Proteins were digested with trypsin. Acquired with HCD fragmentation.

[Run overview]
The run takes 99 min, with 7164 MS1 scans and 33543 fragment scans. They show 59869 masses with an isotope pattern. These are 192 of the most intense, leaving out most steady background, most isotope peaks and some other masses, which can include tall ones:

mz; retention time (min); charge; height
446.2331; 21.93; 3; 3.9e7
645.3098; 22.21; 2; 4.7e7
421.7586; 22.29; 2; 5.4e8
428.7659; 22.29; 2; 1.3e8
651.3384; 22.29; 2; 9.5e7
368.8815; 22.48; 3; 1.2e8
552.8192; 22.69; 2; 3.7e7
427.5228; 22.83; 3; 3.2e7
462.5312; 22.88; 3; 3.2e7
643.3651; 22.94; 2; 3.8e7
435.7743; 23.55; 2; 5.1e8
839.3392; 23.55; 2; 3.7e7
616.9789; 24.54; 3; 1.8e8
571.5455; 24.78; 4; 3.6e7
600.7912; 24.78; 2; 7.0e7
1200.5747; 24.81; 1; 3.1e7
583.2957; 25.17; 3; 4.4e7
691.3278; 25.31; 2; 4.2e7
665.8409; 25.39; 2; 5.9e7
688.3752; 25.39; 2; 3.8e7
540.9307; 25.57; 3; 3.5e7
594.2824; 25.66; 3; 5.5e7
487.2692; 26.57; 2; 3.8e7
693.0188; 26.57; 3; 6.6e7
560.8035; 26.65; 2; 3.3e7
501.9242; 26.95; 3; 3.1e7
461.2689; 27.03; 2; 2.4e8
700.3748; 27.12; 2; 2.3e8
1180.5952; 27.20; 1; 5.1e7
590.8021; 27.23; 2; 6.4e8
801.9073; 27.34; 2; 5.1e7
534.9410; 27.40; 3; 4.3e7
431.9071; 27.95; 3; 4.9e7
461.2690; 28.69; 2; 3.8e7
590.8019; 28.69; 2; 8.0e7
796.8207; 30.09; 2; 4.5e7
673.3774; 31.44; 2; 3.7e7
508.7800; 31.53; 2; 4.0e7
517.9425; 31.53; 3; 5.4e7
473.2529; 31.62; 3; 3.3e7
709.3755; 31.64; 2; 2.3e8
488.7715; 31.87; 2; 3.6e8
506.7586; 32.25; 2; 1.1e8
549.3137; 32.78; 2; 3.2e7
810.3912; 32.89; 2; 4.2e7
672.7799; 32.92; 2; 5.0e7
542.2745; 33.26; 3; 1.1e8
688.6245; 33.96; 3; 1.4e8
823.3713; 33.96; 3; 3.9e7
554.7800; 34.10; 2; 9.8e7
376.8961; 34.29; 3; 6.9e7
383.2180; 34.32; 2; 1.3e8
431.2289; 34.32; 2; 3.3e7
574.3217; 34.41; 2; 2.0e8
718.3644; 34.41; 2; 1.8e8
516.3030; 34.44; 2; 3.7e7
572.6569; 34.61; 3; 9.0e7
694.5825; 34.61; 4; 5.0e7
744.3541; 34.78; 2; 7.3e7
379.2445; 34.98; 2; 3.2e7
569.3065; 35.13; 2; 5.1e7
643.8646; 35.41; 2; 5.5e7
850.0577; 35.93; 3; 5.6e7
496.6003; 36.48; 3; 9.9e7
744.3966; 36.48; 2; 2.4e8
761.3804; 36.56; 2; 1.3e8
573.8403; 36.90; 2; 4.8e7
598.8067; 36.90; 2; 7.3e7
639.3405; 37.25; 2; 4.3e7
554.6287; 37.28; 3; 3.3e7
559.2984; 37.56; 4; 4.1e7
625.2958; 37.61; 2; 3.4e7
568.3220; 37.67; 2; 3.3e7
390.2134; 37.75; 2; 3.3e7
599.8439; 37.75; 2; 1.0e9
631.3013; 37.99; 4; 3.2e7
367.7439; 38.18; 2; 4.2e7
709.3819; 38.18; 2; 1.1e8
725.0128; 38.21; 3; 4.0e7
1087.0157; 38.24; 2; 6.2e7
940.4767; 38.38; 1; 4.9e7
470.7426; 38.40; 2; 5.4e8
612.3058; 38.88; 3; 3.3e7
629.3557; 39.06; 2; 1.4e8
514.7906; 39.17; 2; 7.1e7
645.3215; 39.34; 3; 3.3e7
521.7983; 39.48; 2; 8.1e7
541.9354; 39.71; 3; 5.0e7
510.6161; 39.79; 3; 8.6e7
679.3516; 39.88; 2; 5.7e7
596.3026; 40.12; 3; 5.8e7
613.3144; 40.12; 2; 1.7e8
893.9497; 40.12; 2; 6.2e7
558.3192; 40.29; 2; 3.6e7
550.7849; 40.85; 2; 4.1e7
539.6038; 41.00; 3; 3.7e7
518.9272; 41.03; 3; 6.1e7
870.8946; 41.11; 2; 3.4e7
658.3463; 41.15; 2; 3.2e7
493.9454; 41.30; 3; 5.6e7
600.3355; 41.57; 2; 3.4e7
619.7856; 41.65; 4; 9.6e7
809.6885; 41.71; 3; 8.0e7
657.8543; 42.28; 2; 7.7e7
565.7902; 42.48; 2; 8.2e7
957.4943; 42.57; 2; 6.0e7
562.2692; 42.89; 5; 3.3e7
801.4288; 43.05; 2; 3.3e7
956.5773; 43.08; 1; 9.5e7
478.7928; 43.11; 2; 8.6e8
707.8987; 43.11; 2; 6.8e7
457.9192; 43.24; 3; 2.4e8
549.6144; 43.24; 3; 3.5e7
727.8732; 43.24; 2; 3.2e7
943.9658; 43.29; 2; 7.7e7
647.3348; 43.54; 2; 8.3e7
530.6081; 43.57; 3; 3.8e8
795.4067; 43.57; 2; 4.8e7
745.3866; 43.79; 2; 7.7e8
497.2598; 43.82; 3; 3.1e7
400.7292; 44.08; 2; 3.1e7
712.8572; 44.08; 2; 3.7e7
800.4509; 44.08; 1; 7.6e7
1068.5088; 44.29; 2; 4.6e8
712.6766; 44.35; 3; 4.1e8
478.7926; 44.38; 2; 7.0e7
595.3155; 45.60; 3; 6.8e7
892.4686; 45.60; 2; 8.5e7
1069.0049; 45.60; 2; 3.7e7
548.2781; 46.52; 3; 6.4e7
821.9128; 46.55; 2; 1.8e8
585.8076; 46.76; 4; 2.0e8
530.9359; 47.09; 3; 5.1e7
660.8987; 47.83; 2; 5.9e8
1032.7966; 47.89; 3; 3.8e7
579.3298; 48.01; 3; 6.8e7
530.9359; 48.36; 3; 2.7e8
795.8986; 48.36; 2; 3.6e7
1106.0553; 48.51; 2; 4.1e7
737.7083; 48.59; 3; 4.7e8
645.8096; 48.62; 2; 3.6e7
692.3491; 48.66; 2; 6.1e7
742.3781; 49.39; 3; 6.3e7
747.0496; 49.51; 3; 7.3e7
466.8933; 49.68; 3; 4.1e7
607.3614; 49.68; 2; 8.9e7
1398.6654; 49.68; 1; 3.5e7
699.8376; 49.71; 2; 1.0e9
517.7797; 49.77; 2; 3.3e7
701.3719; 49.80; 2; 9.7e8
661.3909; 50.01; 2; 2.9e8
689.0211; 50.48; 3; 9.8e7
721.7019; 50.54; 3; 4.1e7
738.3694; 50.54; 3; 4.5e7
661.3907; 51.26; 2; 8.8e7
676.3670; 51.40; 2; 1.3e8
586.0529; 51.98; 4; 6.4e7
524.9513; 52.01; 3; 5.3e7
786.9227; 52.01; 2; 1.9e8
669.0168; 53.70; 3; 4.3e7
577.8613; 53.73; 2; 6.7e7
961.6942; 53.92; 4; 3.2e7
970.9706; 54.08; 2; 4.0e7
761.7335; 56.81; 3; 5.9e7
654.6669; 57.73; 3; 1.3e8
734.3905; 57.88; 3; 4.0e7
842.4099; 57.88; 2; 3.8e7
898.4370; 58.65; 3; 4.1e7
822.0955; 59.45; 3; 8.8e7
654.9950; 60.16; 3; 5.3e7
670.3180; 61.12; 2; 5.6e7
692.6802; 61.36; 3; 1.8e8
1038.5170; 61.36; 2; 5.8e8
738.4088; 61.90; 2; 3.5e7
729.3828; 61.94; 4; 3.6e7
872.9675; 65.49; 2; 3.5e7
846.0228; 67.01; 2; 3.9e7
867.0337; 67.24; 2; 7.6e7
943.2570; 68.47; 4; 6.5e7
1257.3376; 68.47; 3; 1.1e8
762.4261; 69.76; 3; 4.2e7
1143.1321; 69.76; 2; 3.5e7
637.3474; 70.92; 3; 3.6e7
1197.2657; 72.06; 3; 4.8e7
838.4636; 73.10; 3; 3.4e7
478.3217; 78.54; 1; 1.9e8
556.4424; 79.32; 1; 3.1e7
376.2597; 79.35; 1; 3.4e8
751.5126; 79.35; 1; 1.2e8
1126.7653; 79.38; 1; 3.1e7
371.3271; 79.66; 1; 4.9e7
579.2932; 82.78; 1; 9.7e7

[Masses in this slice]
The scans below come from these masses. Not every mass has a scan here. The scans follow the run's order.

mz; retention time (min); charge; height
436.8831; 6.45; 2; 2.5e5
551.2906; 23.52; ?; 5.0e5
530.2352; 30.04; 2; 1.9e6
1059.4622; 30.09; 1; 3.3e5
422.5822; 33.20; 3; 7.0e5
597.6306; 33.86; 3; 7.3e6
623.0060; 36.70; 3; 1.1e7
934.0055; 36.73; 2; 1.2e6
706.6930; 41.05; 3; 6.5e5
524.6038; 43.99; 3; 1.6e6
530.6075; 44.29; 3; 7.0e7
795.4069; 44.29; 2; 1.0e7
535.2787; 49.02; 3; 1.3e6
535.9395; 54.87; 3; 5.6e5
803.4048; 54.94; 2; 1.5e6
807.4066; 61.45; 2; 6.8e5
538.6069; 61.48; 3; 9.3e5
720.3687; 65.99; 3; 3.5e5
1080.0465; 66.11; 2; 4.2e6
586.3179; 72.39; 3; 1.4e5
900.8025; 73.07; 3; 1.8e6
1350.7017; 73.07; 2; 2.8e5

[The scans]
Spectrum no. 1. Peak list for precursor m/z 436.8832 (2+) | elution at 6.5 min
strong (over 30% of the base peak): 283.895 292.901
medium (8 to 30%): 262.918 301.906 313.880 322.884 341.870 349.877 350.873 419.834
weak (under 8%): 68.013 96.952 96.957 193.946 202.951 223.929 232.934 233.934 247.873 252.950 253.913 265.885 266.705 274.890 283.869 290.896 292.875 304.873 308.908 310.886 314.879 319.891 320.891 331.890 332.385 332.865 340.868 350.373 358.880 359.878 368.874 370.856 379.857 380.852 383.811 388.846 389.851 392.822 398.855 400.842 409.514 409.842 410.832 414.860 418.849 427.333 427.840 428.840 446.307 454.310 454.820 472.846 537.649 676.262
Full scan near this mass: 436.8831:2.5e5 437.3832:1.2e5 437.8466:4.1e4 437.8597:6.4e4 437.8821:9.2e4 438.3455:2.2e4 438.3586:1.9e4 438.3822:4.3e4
Candidate peptides: none found

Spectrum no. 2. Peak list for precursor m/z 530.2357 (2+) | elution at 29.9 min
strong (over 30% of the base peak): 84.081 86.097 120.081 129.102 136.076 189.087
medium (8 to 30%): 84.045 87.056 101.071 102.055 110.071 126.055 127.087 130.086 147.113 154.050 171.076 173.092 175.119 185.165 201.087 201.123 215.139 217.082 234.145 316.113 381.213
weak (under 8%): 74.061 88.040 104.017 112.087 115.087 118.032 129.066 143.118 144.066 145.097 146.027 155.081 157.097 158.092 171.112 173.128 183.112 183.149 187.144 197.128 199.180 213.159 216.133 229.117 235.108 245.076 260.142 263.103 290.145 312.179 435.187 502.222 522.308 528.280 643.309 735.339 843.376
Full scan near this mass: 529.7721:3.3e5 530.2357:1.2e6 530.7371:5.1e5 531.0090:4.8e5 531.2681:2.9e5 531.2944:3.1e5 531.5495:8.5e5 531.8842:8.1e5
Candidate peptides: {"SEAEDFFSK": "high"}
Interpreted peaks: 189.087 -> a2; 129.102 -> y1-H2O; 120.081 -> imm F; 84.081 -> imm K-NH3; 217.082 -> b2; 84.045 -> imm E-H2O; 102.055 -> imm E; 147.113 -> y1; 234.145 -> y2; 316.113 -> int(AED); 130.086 -> y1-NH3; 381.213 -> y3; 528.280 -> y4; 643.309 -> y5; 216.133 -> y2-H2O; 88.040 -> imm D

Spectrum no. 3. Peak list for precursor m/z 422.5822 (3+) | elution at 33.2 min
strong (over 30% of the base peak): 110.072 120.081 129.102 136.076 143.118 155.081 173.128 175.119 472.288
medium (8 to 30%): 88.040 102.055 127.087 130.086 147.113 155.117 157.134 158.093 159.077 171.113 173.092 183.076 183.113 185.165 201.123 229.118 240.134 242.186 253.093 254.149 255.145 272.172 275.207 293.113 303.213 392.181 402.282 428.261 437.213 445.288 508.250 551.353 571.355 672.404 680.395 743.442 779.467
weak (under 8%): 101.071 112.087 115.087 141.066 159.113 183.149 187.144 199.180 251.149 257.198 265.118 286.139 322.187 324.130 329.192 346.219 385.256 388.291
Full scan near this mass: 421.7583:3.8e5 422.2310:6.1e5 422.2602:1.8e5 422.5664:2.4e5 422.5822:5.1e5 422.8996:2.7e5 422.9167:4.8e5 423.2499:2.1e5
Candidate peptides: {"ALHDALSIVK(carb)R": "medium"}
Interpreted peaks: 175.119 -> y1; 110.072 -> imm H; 445.288 -> y3; 88.040 -> imm D; 437.213 -> b4; 508.250 -> b5; 158.093 -> y1-NH3; 428.261 -> y3-NH3; 157.134 -> a2; 112.087 -> imm R-NH3; 346.219 -> y2; 322.187 -> b3; 329.192 -> y2-NH3

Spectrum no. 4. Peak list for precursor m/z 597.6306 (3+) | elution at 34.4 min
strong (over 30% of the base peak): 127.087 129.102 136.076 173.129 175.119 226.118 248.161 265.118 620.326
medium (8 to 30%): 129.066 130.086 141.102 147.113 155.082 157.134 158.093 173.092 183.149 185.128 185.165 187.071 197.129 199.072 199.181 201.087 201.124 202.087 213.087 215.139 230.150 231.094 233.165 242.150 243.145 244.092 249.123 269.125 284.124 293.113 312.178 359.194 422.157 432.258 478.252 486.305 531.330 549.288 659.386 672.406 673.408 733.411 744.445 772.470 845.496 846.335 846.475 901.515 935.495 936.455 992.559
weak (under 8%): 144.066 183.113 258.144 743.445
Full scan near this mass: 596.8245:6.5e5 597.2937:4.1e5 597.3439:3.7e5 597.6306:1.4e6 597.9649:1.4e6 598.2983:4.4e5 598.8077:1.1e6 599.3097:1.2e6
Candidate peptides: {"K(carb)NEGGSDDVIIAATETK": "medium", "(carb)-KNEGGSDDVIIAATETK": "very low"}
Interpreted peaks for the first candidate: 129.102 -> y1-H2O; 265.118 -> b5++; 248.161 -> y2; 620.326 -> y6; 147.113 -> y1; 733.411 -> y7; 130.086 -> y1-NH3; 549.288 -> y5; 359.194 -> y3-H2O; 478.252 -> y4; 269.125 -> b2-NH3; 230.150 -> y2-H2O; 244.092 -> int(EGG)

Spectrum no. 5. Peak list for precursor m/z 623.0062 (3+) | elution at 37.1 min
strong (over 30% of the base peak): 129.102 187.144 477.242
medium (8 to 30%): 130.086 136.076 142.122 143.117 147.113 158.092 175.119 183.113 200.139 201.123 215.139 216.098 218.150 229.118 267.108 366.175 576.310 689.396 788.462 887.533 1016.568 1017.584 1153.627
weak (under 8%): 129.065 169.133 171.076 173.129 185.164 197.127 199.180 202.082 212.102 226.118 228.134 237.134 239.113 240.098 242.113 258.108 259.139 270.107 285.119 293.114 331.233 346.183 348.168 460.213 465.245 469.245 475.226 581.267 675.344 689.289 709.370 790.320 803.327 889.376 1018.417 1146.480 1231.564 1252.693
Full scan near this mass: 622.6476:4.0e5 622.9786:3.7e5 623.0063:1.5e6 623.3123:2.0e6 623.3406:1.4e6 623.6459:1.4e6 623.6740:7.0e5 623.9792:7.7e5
Candidate peptides: {"IDK(carb)SQVHEVVLVGGSTR": "fairly high"}
Interpreted peaks: 477.242 -> y5; 175.119 -> y1; 576.310 -> y6; 201.123 -> a2; 1016.568 -> y10; 689.396 -> y7; 788.462 -> y8; 887.533 -> y9; 1153.627 -> y11; 158.092 -> y1-NH3; 366.175 -> int(VHE); 229.118 -> b2; 259.139 -> y2-NH3; 202.082 -> int(GGS); 348.168 -> int(VHE-H2O); 465.245 -> int(VHEV); 460.213 -> y5-NH3; 1252.693 -> y12; 469.245 -> b4-H2O

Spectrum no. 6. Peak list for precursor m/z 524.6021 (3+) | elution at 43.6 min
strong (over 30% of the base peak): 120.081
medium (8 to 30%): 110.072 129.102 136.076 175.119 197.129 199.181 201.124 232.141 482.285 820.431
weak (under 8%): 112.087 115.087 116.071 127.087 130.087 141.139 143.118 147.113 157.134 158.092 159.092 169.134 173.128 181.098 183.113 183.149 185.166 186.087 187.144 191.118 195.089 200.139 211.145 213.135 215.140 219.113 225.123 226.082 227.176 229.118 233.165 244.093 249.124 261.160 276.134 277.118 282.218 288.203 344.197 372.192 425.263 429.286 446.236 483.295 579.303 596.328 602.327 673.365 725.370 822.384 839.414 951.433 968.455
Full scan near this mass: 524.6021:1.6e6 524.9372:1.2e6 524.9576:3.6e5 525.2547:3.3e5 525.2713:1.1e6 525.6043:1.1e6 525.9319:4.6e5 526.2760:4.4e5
Candidate peptides: {"FLT(-h2o)LFENENGHIR": "fairly high"}
Interpreted peaks: 120.081 -> imm F; 175.119 -> y1; 197.129 -> int(LT(-h2o)); 110.072 -> imm H; 482.285 -> y4; 233.165 -> a2; 288.203 -> y2; 596.328 -> y5; 169.134 -> int(LT(-h2o)-CO); 158.092 -> y1-NH3; 249.124 -> int(FE-CO); 839.414 -> y7; 195.089 -> int(GH); 344.197 -> b3; 277.118 -> int(FE); 968.455 -> y8; 822.384 -> y7-NH3; 261.160 -> b2; 226.082 -> int(EN-H2O); 213.135 -> y3++; 951.433 -> y8-NH3; 425.263 -> y3; 725.370 -> y6; 579.303 -> y5-NH3; 244.093 -> int(EN); 112.087 -> imm R-NH3

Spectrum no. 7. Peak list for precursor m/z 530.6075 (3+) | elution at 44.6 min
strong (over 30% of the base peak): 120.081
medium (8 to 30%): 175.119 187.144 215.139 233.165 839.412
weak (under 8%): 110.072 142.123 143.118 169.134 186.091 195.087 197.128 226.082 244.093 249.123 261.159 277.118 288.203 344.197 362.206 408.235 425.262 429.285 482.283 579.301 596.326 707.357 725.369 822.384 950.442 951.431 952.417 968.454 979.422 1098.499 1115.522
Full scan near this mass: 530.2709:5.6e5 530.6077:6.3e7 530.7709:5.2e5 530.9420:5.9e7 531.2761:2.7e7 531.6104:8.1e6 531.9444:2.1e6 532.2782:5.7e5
Compared with scan 6, the neutral mass is about 18.02 Da heavier. Shared peaks include that scan's y1, y2, y3, y4, y5, y6, y7 and y8. Moved by the same mass: that scan's b3 to 362.206.
Candidate peptides: {"FLTLFENENGHIR": "high"}
Interpreted peaks: 120.081 -> imm F; 187.144 -> int(LT-CO); 233.165 -> a2; 175.119 -> y1; 215.139 -> int(LT); 839.412 -> y7; 596.326 -> y5; 261.159 -> b2; 968.454 -> y8; 1115.522 -> y9; 249.123 -> int(FE-CO); 482.283 -> y4; 288.203 -> y2; 277.118 -> int(FE); 725.369 -> y6; 197.128 -> int(LT-H2O); 344.197 -> b3-H2O; 110.072 -> imm H; 951.431 -> y8-NH3; 822.384 -> y7-NH3; 425.262 -> y3; 226.082 -> int(EN-H2O); 950.442 -> y8-H2O; 579.301 -> y5-NH3; 362.206 -> b3; 195.087 -> int(GH); 1098.499 -> y9-NH3; 244.093 -> int(EN); 707.357 -> y6-H2O; 408.235 -> y3-NH3

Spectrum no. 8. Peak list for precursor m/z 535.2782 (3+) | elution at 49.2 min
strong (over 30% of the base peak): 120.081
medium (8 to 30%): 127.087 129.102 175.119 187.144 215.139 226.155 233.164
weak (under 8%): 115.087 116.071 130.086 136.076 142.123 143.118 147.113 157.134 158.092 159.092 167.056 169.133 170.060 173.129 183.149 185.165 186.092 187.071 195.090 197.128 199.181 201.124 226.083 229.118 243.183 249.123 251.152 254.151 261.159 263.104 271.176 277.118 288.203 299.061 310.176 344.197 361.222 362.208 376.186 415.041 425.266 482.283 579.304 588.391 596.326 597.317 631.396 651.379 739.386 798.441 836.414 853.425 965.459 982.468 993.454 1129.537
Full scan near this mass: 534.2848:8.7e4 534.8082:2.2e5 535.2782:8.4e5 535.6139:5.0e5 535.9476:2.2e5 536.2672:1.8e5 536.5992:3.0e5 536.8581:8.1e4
Relative to scan 7, this peptide measures about 14.01 Da heavier. Recurring here: that scan's b2, b3, y1, y2, y3, y4 and y5. Shifted by that mass: scan 7's y6 to 739.386, y7 to 853.425, y8 to 982.468, y9 to 1129.537.
Candidate peptides: {"FLTLFENE(me)NGHIR": "fairly high"}
Interpreted peaks: 120.081 -> imm F; 187.144 -> int(LT-CO); 233.164 -> a2; 175.119 -> y1; 215.139 -> int(LT); 261.159 -> b2; 482.283 -> y4; 853.425 -> y7; 982.468 -> y8; 596.326 -> y5; 249.123 -> int(FE-CO); 1129.537 -> y9; 288.203 -> y2; 197.128 -> int(LT-H2O); 277.118 -> int(FE); 739.386 -> y6; 344.197 -> b3-H2O; 158.092 -> y1-NH3; 579.304 -> y5-NH3; 362.208 -> b3; 271.176 -> y2-NH3; 425.266 -> y3; 251.152 -> int(HI)

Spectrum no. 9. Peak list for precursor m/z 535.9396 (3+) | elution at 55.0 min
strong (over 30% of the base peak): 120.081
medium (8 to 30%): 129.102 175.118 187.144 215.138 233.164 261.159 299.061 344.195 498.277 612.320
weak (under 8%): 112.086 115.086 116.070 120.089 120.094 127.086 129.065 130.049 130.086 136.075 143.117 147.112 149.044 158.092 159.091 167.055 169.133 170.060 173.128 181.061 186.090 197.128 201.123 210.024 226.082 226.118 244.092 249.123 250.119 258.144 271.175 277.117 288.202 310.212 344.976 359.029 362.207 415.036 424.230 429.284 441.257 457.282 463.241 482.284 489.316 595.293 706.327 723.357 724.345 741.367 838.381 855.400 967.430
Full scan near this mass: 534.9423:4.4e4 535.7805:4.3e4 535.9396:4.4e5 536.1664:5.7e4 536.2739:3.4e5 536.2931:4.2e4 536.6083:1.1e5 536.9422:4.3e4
Compared with scan 7, the neutral mass is about 16.00 Da heavier. The peaks in common include scan 7's b2, b3, y1 and y2. Moved by the same mass: scan 7's y3 to 441.257, y4 to 498.277, y5 to 612.320, y6 to 741.367, y7 to 855.400.
Candidate peptides: {"FLTLFENENGH(ox)IR": "fairly high"}
Interpreted peaks: 120.081 -> imm F; 233.164 -> a2; 187.144 -> int(LT-CO); 175.118 -> y1; 498.277 -> y4; 215.138 -> int(LT); 261.159 -> b2; 612.320 -> y5; 344.195 -> b3-H2O; 362.207 -> b3; 288.202 -> y2; 226.082 -> int(EN-H2O); 249.123 -> int(FE-CO); 197.128 -> int(LT-H2O); 424.230 -> y3-NH3; 277.117 -> int(FE); 595.293 -> y5-NH3; 158.092 -> y1-NH3; 271.175 -> y2-NH3; 855.400 -> y7; 244.092 -> int(EN); 741.367 -> y6; 723.357 -> y6-H2O; 457.282 -> b4-H2O; 967.430 -> y8-NH3; 112.086 -> imm R-NH3; 838.381 -> y7-NH3; 441.257 -> y3

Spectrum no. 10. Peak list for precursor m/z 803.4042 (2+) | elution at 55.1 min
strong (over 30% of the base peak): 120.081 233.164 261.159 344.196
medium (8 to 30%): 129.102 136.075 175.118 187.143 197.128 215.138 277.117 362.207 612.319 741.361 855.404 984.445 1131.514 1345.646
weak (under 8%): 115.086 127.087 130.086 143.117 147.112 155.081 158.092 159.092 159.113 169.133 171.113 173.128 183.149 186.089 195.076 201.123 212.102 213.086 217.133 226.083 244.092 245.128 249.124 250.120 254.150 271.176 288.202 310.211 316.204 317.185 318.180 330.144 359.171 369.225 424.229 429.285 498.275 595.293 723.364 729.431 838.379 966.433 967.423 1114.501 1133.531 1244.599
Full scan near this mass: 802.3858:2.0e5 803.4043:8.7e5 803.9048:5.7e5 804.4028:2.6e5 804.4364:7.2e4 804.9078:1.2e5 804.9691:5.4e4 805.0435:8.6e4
Same neutral mass as scan 9, at another charge and at about the same time. Shared peaks include scan 9's b2, b3, y1, y2, y4, y5, y6 and y7.
Candidate peptides: {"FLTLFENENGH(ox)IR": "medium"}
Interpreted peaks: 120.081 -> imm F; 233.164 -> a2; 261.159 -> b2; 344.196 -> b3-H2O; 1131.514 -> y9; 175.118 -> y1; 187.143 -> int(LT-CO); 855.404 -> y7; 984.445 -> y8; 362.207 -> b3; 215.138 -> int(LT); 612.319 -> y5; 277.117 -> int(FE); 741.361 -> y6; 197.128 -> int(LT-H2O); 1345.646 -> y11; 288.202 -> y2; 498.275 -> y4; 1244.599 -> y10; 967.423 -> y8-NH3; 966.433 -> y8-H2O; 838.379 -> y7-NH3; 249.124 -> int(FE-CO); 244.092 -> int(EN); 424.229 -> y3-NH3; 595.293 -> y5-NH3; 271.176 -> y2-NH3; 158.092 -> y1-NH3; 226.083 -> int(EN-H2O)

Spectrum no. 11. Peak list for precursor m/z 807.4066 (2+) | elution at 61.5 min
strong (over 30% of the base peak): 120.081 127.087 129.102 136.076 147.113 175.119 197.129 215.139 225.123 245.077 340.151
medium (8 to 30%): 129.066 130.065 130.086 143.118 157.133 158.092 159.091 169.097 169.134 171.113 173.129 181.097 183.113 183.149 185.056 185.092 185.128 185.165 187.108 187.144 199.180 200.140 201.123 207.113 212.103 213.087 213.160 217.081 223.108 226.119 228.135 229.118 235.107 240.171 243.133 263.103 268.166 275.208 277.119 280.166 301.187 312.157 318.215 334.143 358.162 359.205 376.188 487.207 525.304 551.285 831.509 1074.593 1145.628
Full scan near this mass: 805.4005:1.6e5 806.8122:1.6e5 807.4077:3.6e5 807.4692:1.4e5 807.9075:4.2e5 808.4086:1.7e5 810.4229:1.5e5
Candidate peptides: {"EIDEIFDAISYK(carb)K": "very low"}
Interpreted peaks: 120.081 -> imm F; 215.139 -> a2; 129.102 -> y1-H2O; 136.076 -> imm Y; 340.151 -> b3-H2O; 225.123 -> b2-H2O; 147.113 -> y1; 358.162 -> b3; 243.133 -> b2; 130.086 -> y1-NH3; 334.143 -> int(FDA); 551.285 -> y4-NH3; 318.215 -> y2; 301.187 -> y2-NH3; 487.207 -> b4; 376.188 -> int(IFD)

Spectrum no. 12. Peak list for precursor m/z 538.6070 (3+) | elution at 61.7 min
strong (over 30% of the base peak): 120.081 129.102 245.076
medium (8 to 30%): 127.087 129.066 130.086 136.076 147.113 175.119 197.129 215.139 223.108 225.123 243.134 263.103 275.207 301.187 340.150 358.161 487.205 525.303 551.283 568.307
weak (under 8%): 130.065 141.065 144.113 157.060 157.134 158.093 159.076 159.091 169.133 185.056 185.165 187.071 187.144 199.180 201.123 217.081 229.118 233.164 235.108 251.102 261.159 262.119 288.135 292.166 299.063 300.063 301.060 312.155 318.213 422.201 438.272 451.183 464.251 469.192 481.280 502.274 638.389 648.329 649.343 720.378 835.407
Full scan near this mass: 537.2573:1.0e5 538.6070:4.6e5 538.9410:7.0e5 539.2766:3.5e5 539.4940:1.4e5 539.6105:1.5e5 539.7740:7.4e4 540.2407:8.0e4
Candidate peptides: {"EIDEIFDAISYK(carb)K": "fairly high"}
Interpreted peaks: 120.081 -> imm F; 129.102 -> y1-H2O; 245.076 -> int(DE); 215.139 -> a2; 136.076 -> imm Y; 340.150 -> b3-H2O; 223.108 -> int(SY-CO); 358.161 -> b3; 568.307 -> y4; 147.113 -> y1; 301.187 -> y2-NH3; 551.283 -> y4-NH3; 263.103 -> int(FD); 225.123 -> b2-H2O; 130.086 -> y1-NH3; 243.134 -> b2; 487.205 -> b4; 251.102 -> int(SY); 217.081 -> int(DE-CO); 469.192 -> b4-H2O; 318.213 -> y2; 233.164 -> int(IF-CO); 159.076 -> int(DA-CO); 481.280 -> y3; 187.071 -> int(DA); 201.123 -> int(IS); 261.159 -> int(IF); 229.118 -> int(ID); 235.108 -> int(FD-CO); 422.201 -> int(SYK(carb)); 464.251 -> y3-NH3

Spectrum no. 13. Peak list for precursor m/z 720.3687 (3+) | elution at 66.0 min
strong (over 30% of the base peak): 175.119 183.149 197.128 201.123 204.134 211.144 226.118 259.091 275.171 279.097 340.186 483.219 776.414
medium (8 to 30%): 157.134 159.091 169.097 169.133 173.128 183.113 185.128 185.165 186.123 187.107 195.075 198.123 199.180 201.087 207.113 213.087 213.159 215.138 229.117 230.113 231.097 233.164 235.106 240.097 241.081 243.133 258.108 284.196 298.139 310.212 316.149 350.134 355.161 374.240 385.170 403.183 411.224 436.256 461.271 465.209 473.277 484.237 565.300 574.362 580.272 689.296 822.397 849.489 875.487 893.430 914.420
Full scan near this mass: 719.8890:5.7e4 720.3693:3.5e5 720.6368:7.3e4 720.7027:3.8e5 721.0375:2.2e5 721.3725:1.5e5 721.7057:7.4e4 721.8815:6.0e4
Candidate peptides: {"QEPQPLEAYDLVSDLSVAGK": "high"}
Interpreted peaks: 275.171 -> y3; 776.414 -> y8; 204.134 -> y2; 340.186 -> int(PLE); 483.219 -> b4; 461.271 -> y5; 465.209 -> b4-H2O; 875.487 -> y9; 411.224 -> int(PLEA); 374.240 -> y4; 350.134 -> int(AYD); 241.081 -> b2-NH3; 436.256 -> int(PQPL); 258.108 -> b2; 316.149 -> int(SDL); 187.107 -> y2-NH3; 565.300 -> int(PQPLE); 355.161 -> b3; 240.097 -> b2-H2O; 230.113 -> a2; 186.123 -> y2-H2O; 822.397 -> b7; 298.139 -> int(SDL-H2O); 893.430 -> b8; 403.183 -> int(SDLS); 580.272 -> b5

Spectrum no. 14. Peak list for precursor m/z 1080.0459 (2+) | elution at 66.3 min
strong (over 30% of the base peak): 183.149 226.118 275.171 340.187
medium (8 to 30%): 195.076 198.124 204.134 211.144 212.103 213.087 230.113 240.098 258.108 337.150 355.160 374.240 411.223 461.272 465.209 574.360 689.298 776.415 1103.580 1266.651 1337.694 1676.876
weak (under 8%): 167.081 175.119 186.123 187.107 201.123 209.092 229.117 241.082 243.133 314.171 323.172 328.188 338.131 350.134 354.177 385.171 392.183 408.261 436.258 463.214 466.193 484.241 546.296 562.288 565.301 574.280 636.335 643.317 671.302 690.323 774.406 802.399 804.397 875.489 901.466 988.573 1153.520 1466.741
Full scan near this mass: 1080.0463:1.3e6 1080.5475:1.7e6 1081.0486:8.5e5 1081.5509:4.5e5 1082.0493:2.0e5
Same neutral mass as scan 13, in a different charge state and at about the same time. Shared peaks include scan 13's b2, b3, y2, y3, y4, y5, y8 and y9.
Candidate peptides: {"QEPQPLEAYDLVSDLSVAGK": "high"}
Interpreted peaks: 226.118 -> int(PQ); 275.171 -> y3; 340.187 -> int(PLE); 183.149 -> int(PL-CO); 211.144 -> int(PL); 198.124 -> int(PQ-CO); 776.415 -> y8; 204.134 -> y2; 411.223 -> int(PLEA); 240.098 -> b2-H2O; 461.272 -> y5; 230.113 -> a2; 258.108 -> b2; 1676.876 -> y16; 574.360 -> y6; 355.160 -> b3; 374.240 -> y4; 337.150 -> b3-H2O; 465.209 -> b4-H2O; 1337.694 -> y13; 1266.651 -> y12; 875.489 -> y9; 436.258 -> int(PQPL); 1466.741 -> y14; 466.193 -> b4-NH3; 988.573 -> y10; 243.133 -> int(LE); 565.301 -> int(PQPLE); 201.123 -> int(LS); 241.082 -> b2-NH3; 350.134 -> int(AYD); 187.107 -> y2-NH3; 186.123 -> y2-H2O; 804.397 -> b7-H2O; 229.117 -> int(DL); 314.171 -> int(LEA); 392.183 -> int(YDL); 636.335 -> int(PQPLEA); 1153.520 -> b10-H2O; 323.172 -> int(PQP); 338.131 -> b3-NH3; 328.188 -> int(DLV)

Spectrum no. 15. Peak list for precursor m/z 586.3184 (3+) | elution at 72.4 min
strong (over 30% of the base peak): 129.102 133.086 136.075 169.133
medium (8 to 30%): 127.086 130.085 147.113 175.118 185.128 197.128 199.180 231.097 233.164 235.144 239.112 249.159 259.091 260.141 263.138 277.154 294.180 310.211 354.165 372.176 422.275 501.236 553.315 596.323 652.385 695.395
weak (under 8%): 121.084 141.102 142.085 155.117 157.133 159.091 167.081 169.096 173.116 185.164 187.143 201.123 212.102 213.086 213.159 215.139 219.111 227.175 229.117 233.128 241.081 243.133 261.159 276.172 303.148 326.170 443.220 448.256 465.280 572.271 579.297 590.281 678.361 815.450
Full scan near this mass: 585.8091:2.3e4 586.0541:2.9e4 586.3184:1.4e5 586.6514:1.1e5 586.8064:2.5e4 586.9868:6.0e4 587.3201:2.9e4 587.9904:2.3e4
Candidate peptides: {"EELFAPVLYVMK(carb)FK": "fairly high"}
Interpreted peaks: 136.075 -> imm Y; 129.102 -> y1-H2O; 294.180 -> y2; 147.113 -> y1; 259.091 -> b2; 354.165 -> b3-H2O; 596.323 -> y4; 501.236 -> b4-H2O; 372.176 -> b3; 310.211 -> int(PVL); 231.097 -> a2; 130.085 -> y1-NH3; 277.154 -> y2-NH3; 695.395 -> y5; 465.280 -> y3; 241.081 -> b2-H2O; 448.256 -> y3-NH3; 579.297 -> y4-NH3; 590.281 -> b5; 572.271 -> b5-H2O; 678.361 -> y5-NH3; 276.172 -> y2-H2O

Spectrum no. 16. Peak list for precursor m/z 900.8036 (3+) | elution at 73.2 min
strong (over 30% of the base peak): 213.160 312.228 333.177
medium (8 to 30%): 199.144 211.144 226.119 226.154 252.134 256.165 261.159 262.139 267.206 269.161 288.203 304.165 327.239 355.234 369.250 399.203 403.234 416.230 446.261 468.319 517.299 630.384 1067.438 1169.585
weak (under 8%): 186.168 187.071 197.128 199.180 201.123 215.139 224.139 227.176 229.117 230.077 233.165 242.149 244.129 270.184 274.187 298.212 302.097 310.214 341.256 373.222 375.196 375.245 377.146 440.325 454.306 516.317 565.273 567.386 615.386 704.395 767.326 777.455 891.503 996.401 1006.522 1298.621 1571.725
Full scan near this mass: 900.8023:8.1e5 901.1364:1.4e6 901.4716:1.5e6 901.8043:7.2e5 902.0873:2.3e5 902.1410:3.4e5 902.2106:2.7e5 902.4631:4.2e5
Candidate peptides: {"IVVVGVFPK(carb)FSGEEYDNFLALADK": "fairly high"}
Interpreted peaks: 213.160 -> b2; 312.228 -> b3; 333.177 -> y3; 269.161 -> int(PK(carb)); 256.165 -> int(VVG); 517.299 -> y5; 262.139 -> y2; 446.261 -> y4; 355.234 -> int(VVVG); 199.144 -> int(VV); 468.319 -> b5; 416.230 -> int(FPK(carb)); 369.250 -> int(LALA); 630.384 -> y6; 403.234 -> int(VGVF); 304.165 -> int(GVF); 1169.585 -> y10; 261.159 -> int(FL); 187.071 -> int(GE); 1006.522 -> y9; 891.503 -> y8; 230.077 -> int(DN); 777.455 -> y7; 377.146 -> int(DNF); 233.165 -> int(FL-CO); 567.386 -> b6; 298.212 -> int(VVV); 440.325 -> a5; 1571.725 -> y14; 244.129 -> y2-H2O; 1298.621 -> y11

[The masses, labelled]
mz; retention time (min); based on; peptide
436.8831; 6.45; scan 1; unknown
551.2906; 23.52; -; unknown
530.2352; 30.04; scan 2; SEAEDFFSK
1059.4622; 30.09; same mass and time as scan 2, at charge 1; SEAEDFFSK
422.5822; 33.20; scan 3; ALHDALSIVK(carb)R (uncertain)
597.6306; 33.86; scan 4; K(carb)NEGGSDDVIIAATETK (site uncertain)
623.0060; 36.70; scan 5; IDK(carb)SQVHEVVLVGGSTR
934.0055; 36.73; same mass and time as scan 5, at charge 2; IDK(carb)SQVHEVVLVGGSTR
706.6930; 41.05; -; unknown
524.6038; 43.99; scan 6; FLT(-h2o)LFENENGHIR
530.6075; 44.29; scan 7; FLTLFENENGHIR
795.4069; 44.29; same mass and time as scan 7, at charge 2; FLTLFENENGHIR
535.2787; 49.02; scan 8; FLTLFENE(me)NGHIR
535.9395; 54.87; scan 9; FLTLFENENGH(ox)IR
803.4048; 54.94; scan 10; FLTLFENENGH(ox)IR (uncertain)
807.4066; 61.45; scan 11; EIDEIFDAISYK(carb)K (only a guess)
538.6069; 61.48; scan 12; EIDEIFDAISYK(carb)K
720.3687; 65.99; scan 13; QEPQPLEAYDLVSDLSVAGK
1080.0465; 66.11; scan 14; QEPQPLEAYDLVSDLSVAGK
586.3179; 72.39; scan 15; EELFAPVLYVMK(carb)FK
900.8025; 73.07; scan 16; IVVVGVFPK(carb)FSGEEYDNFLALADK
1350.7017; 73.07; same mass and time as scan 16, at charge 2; IVVVGVFPK(carb)FSGEEYDNFLALADK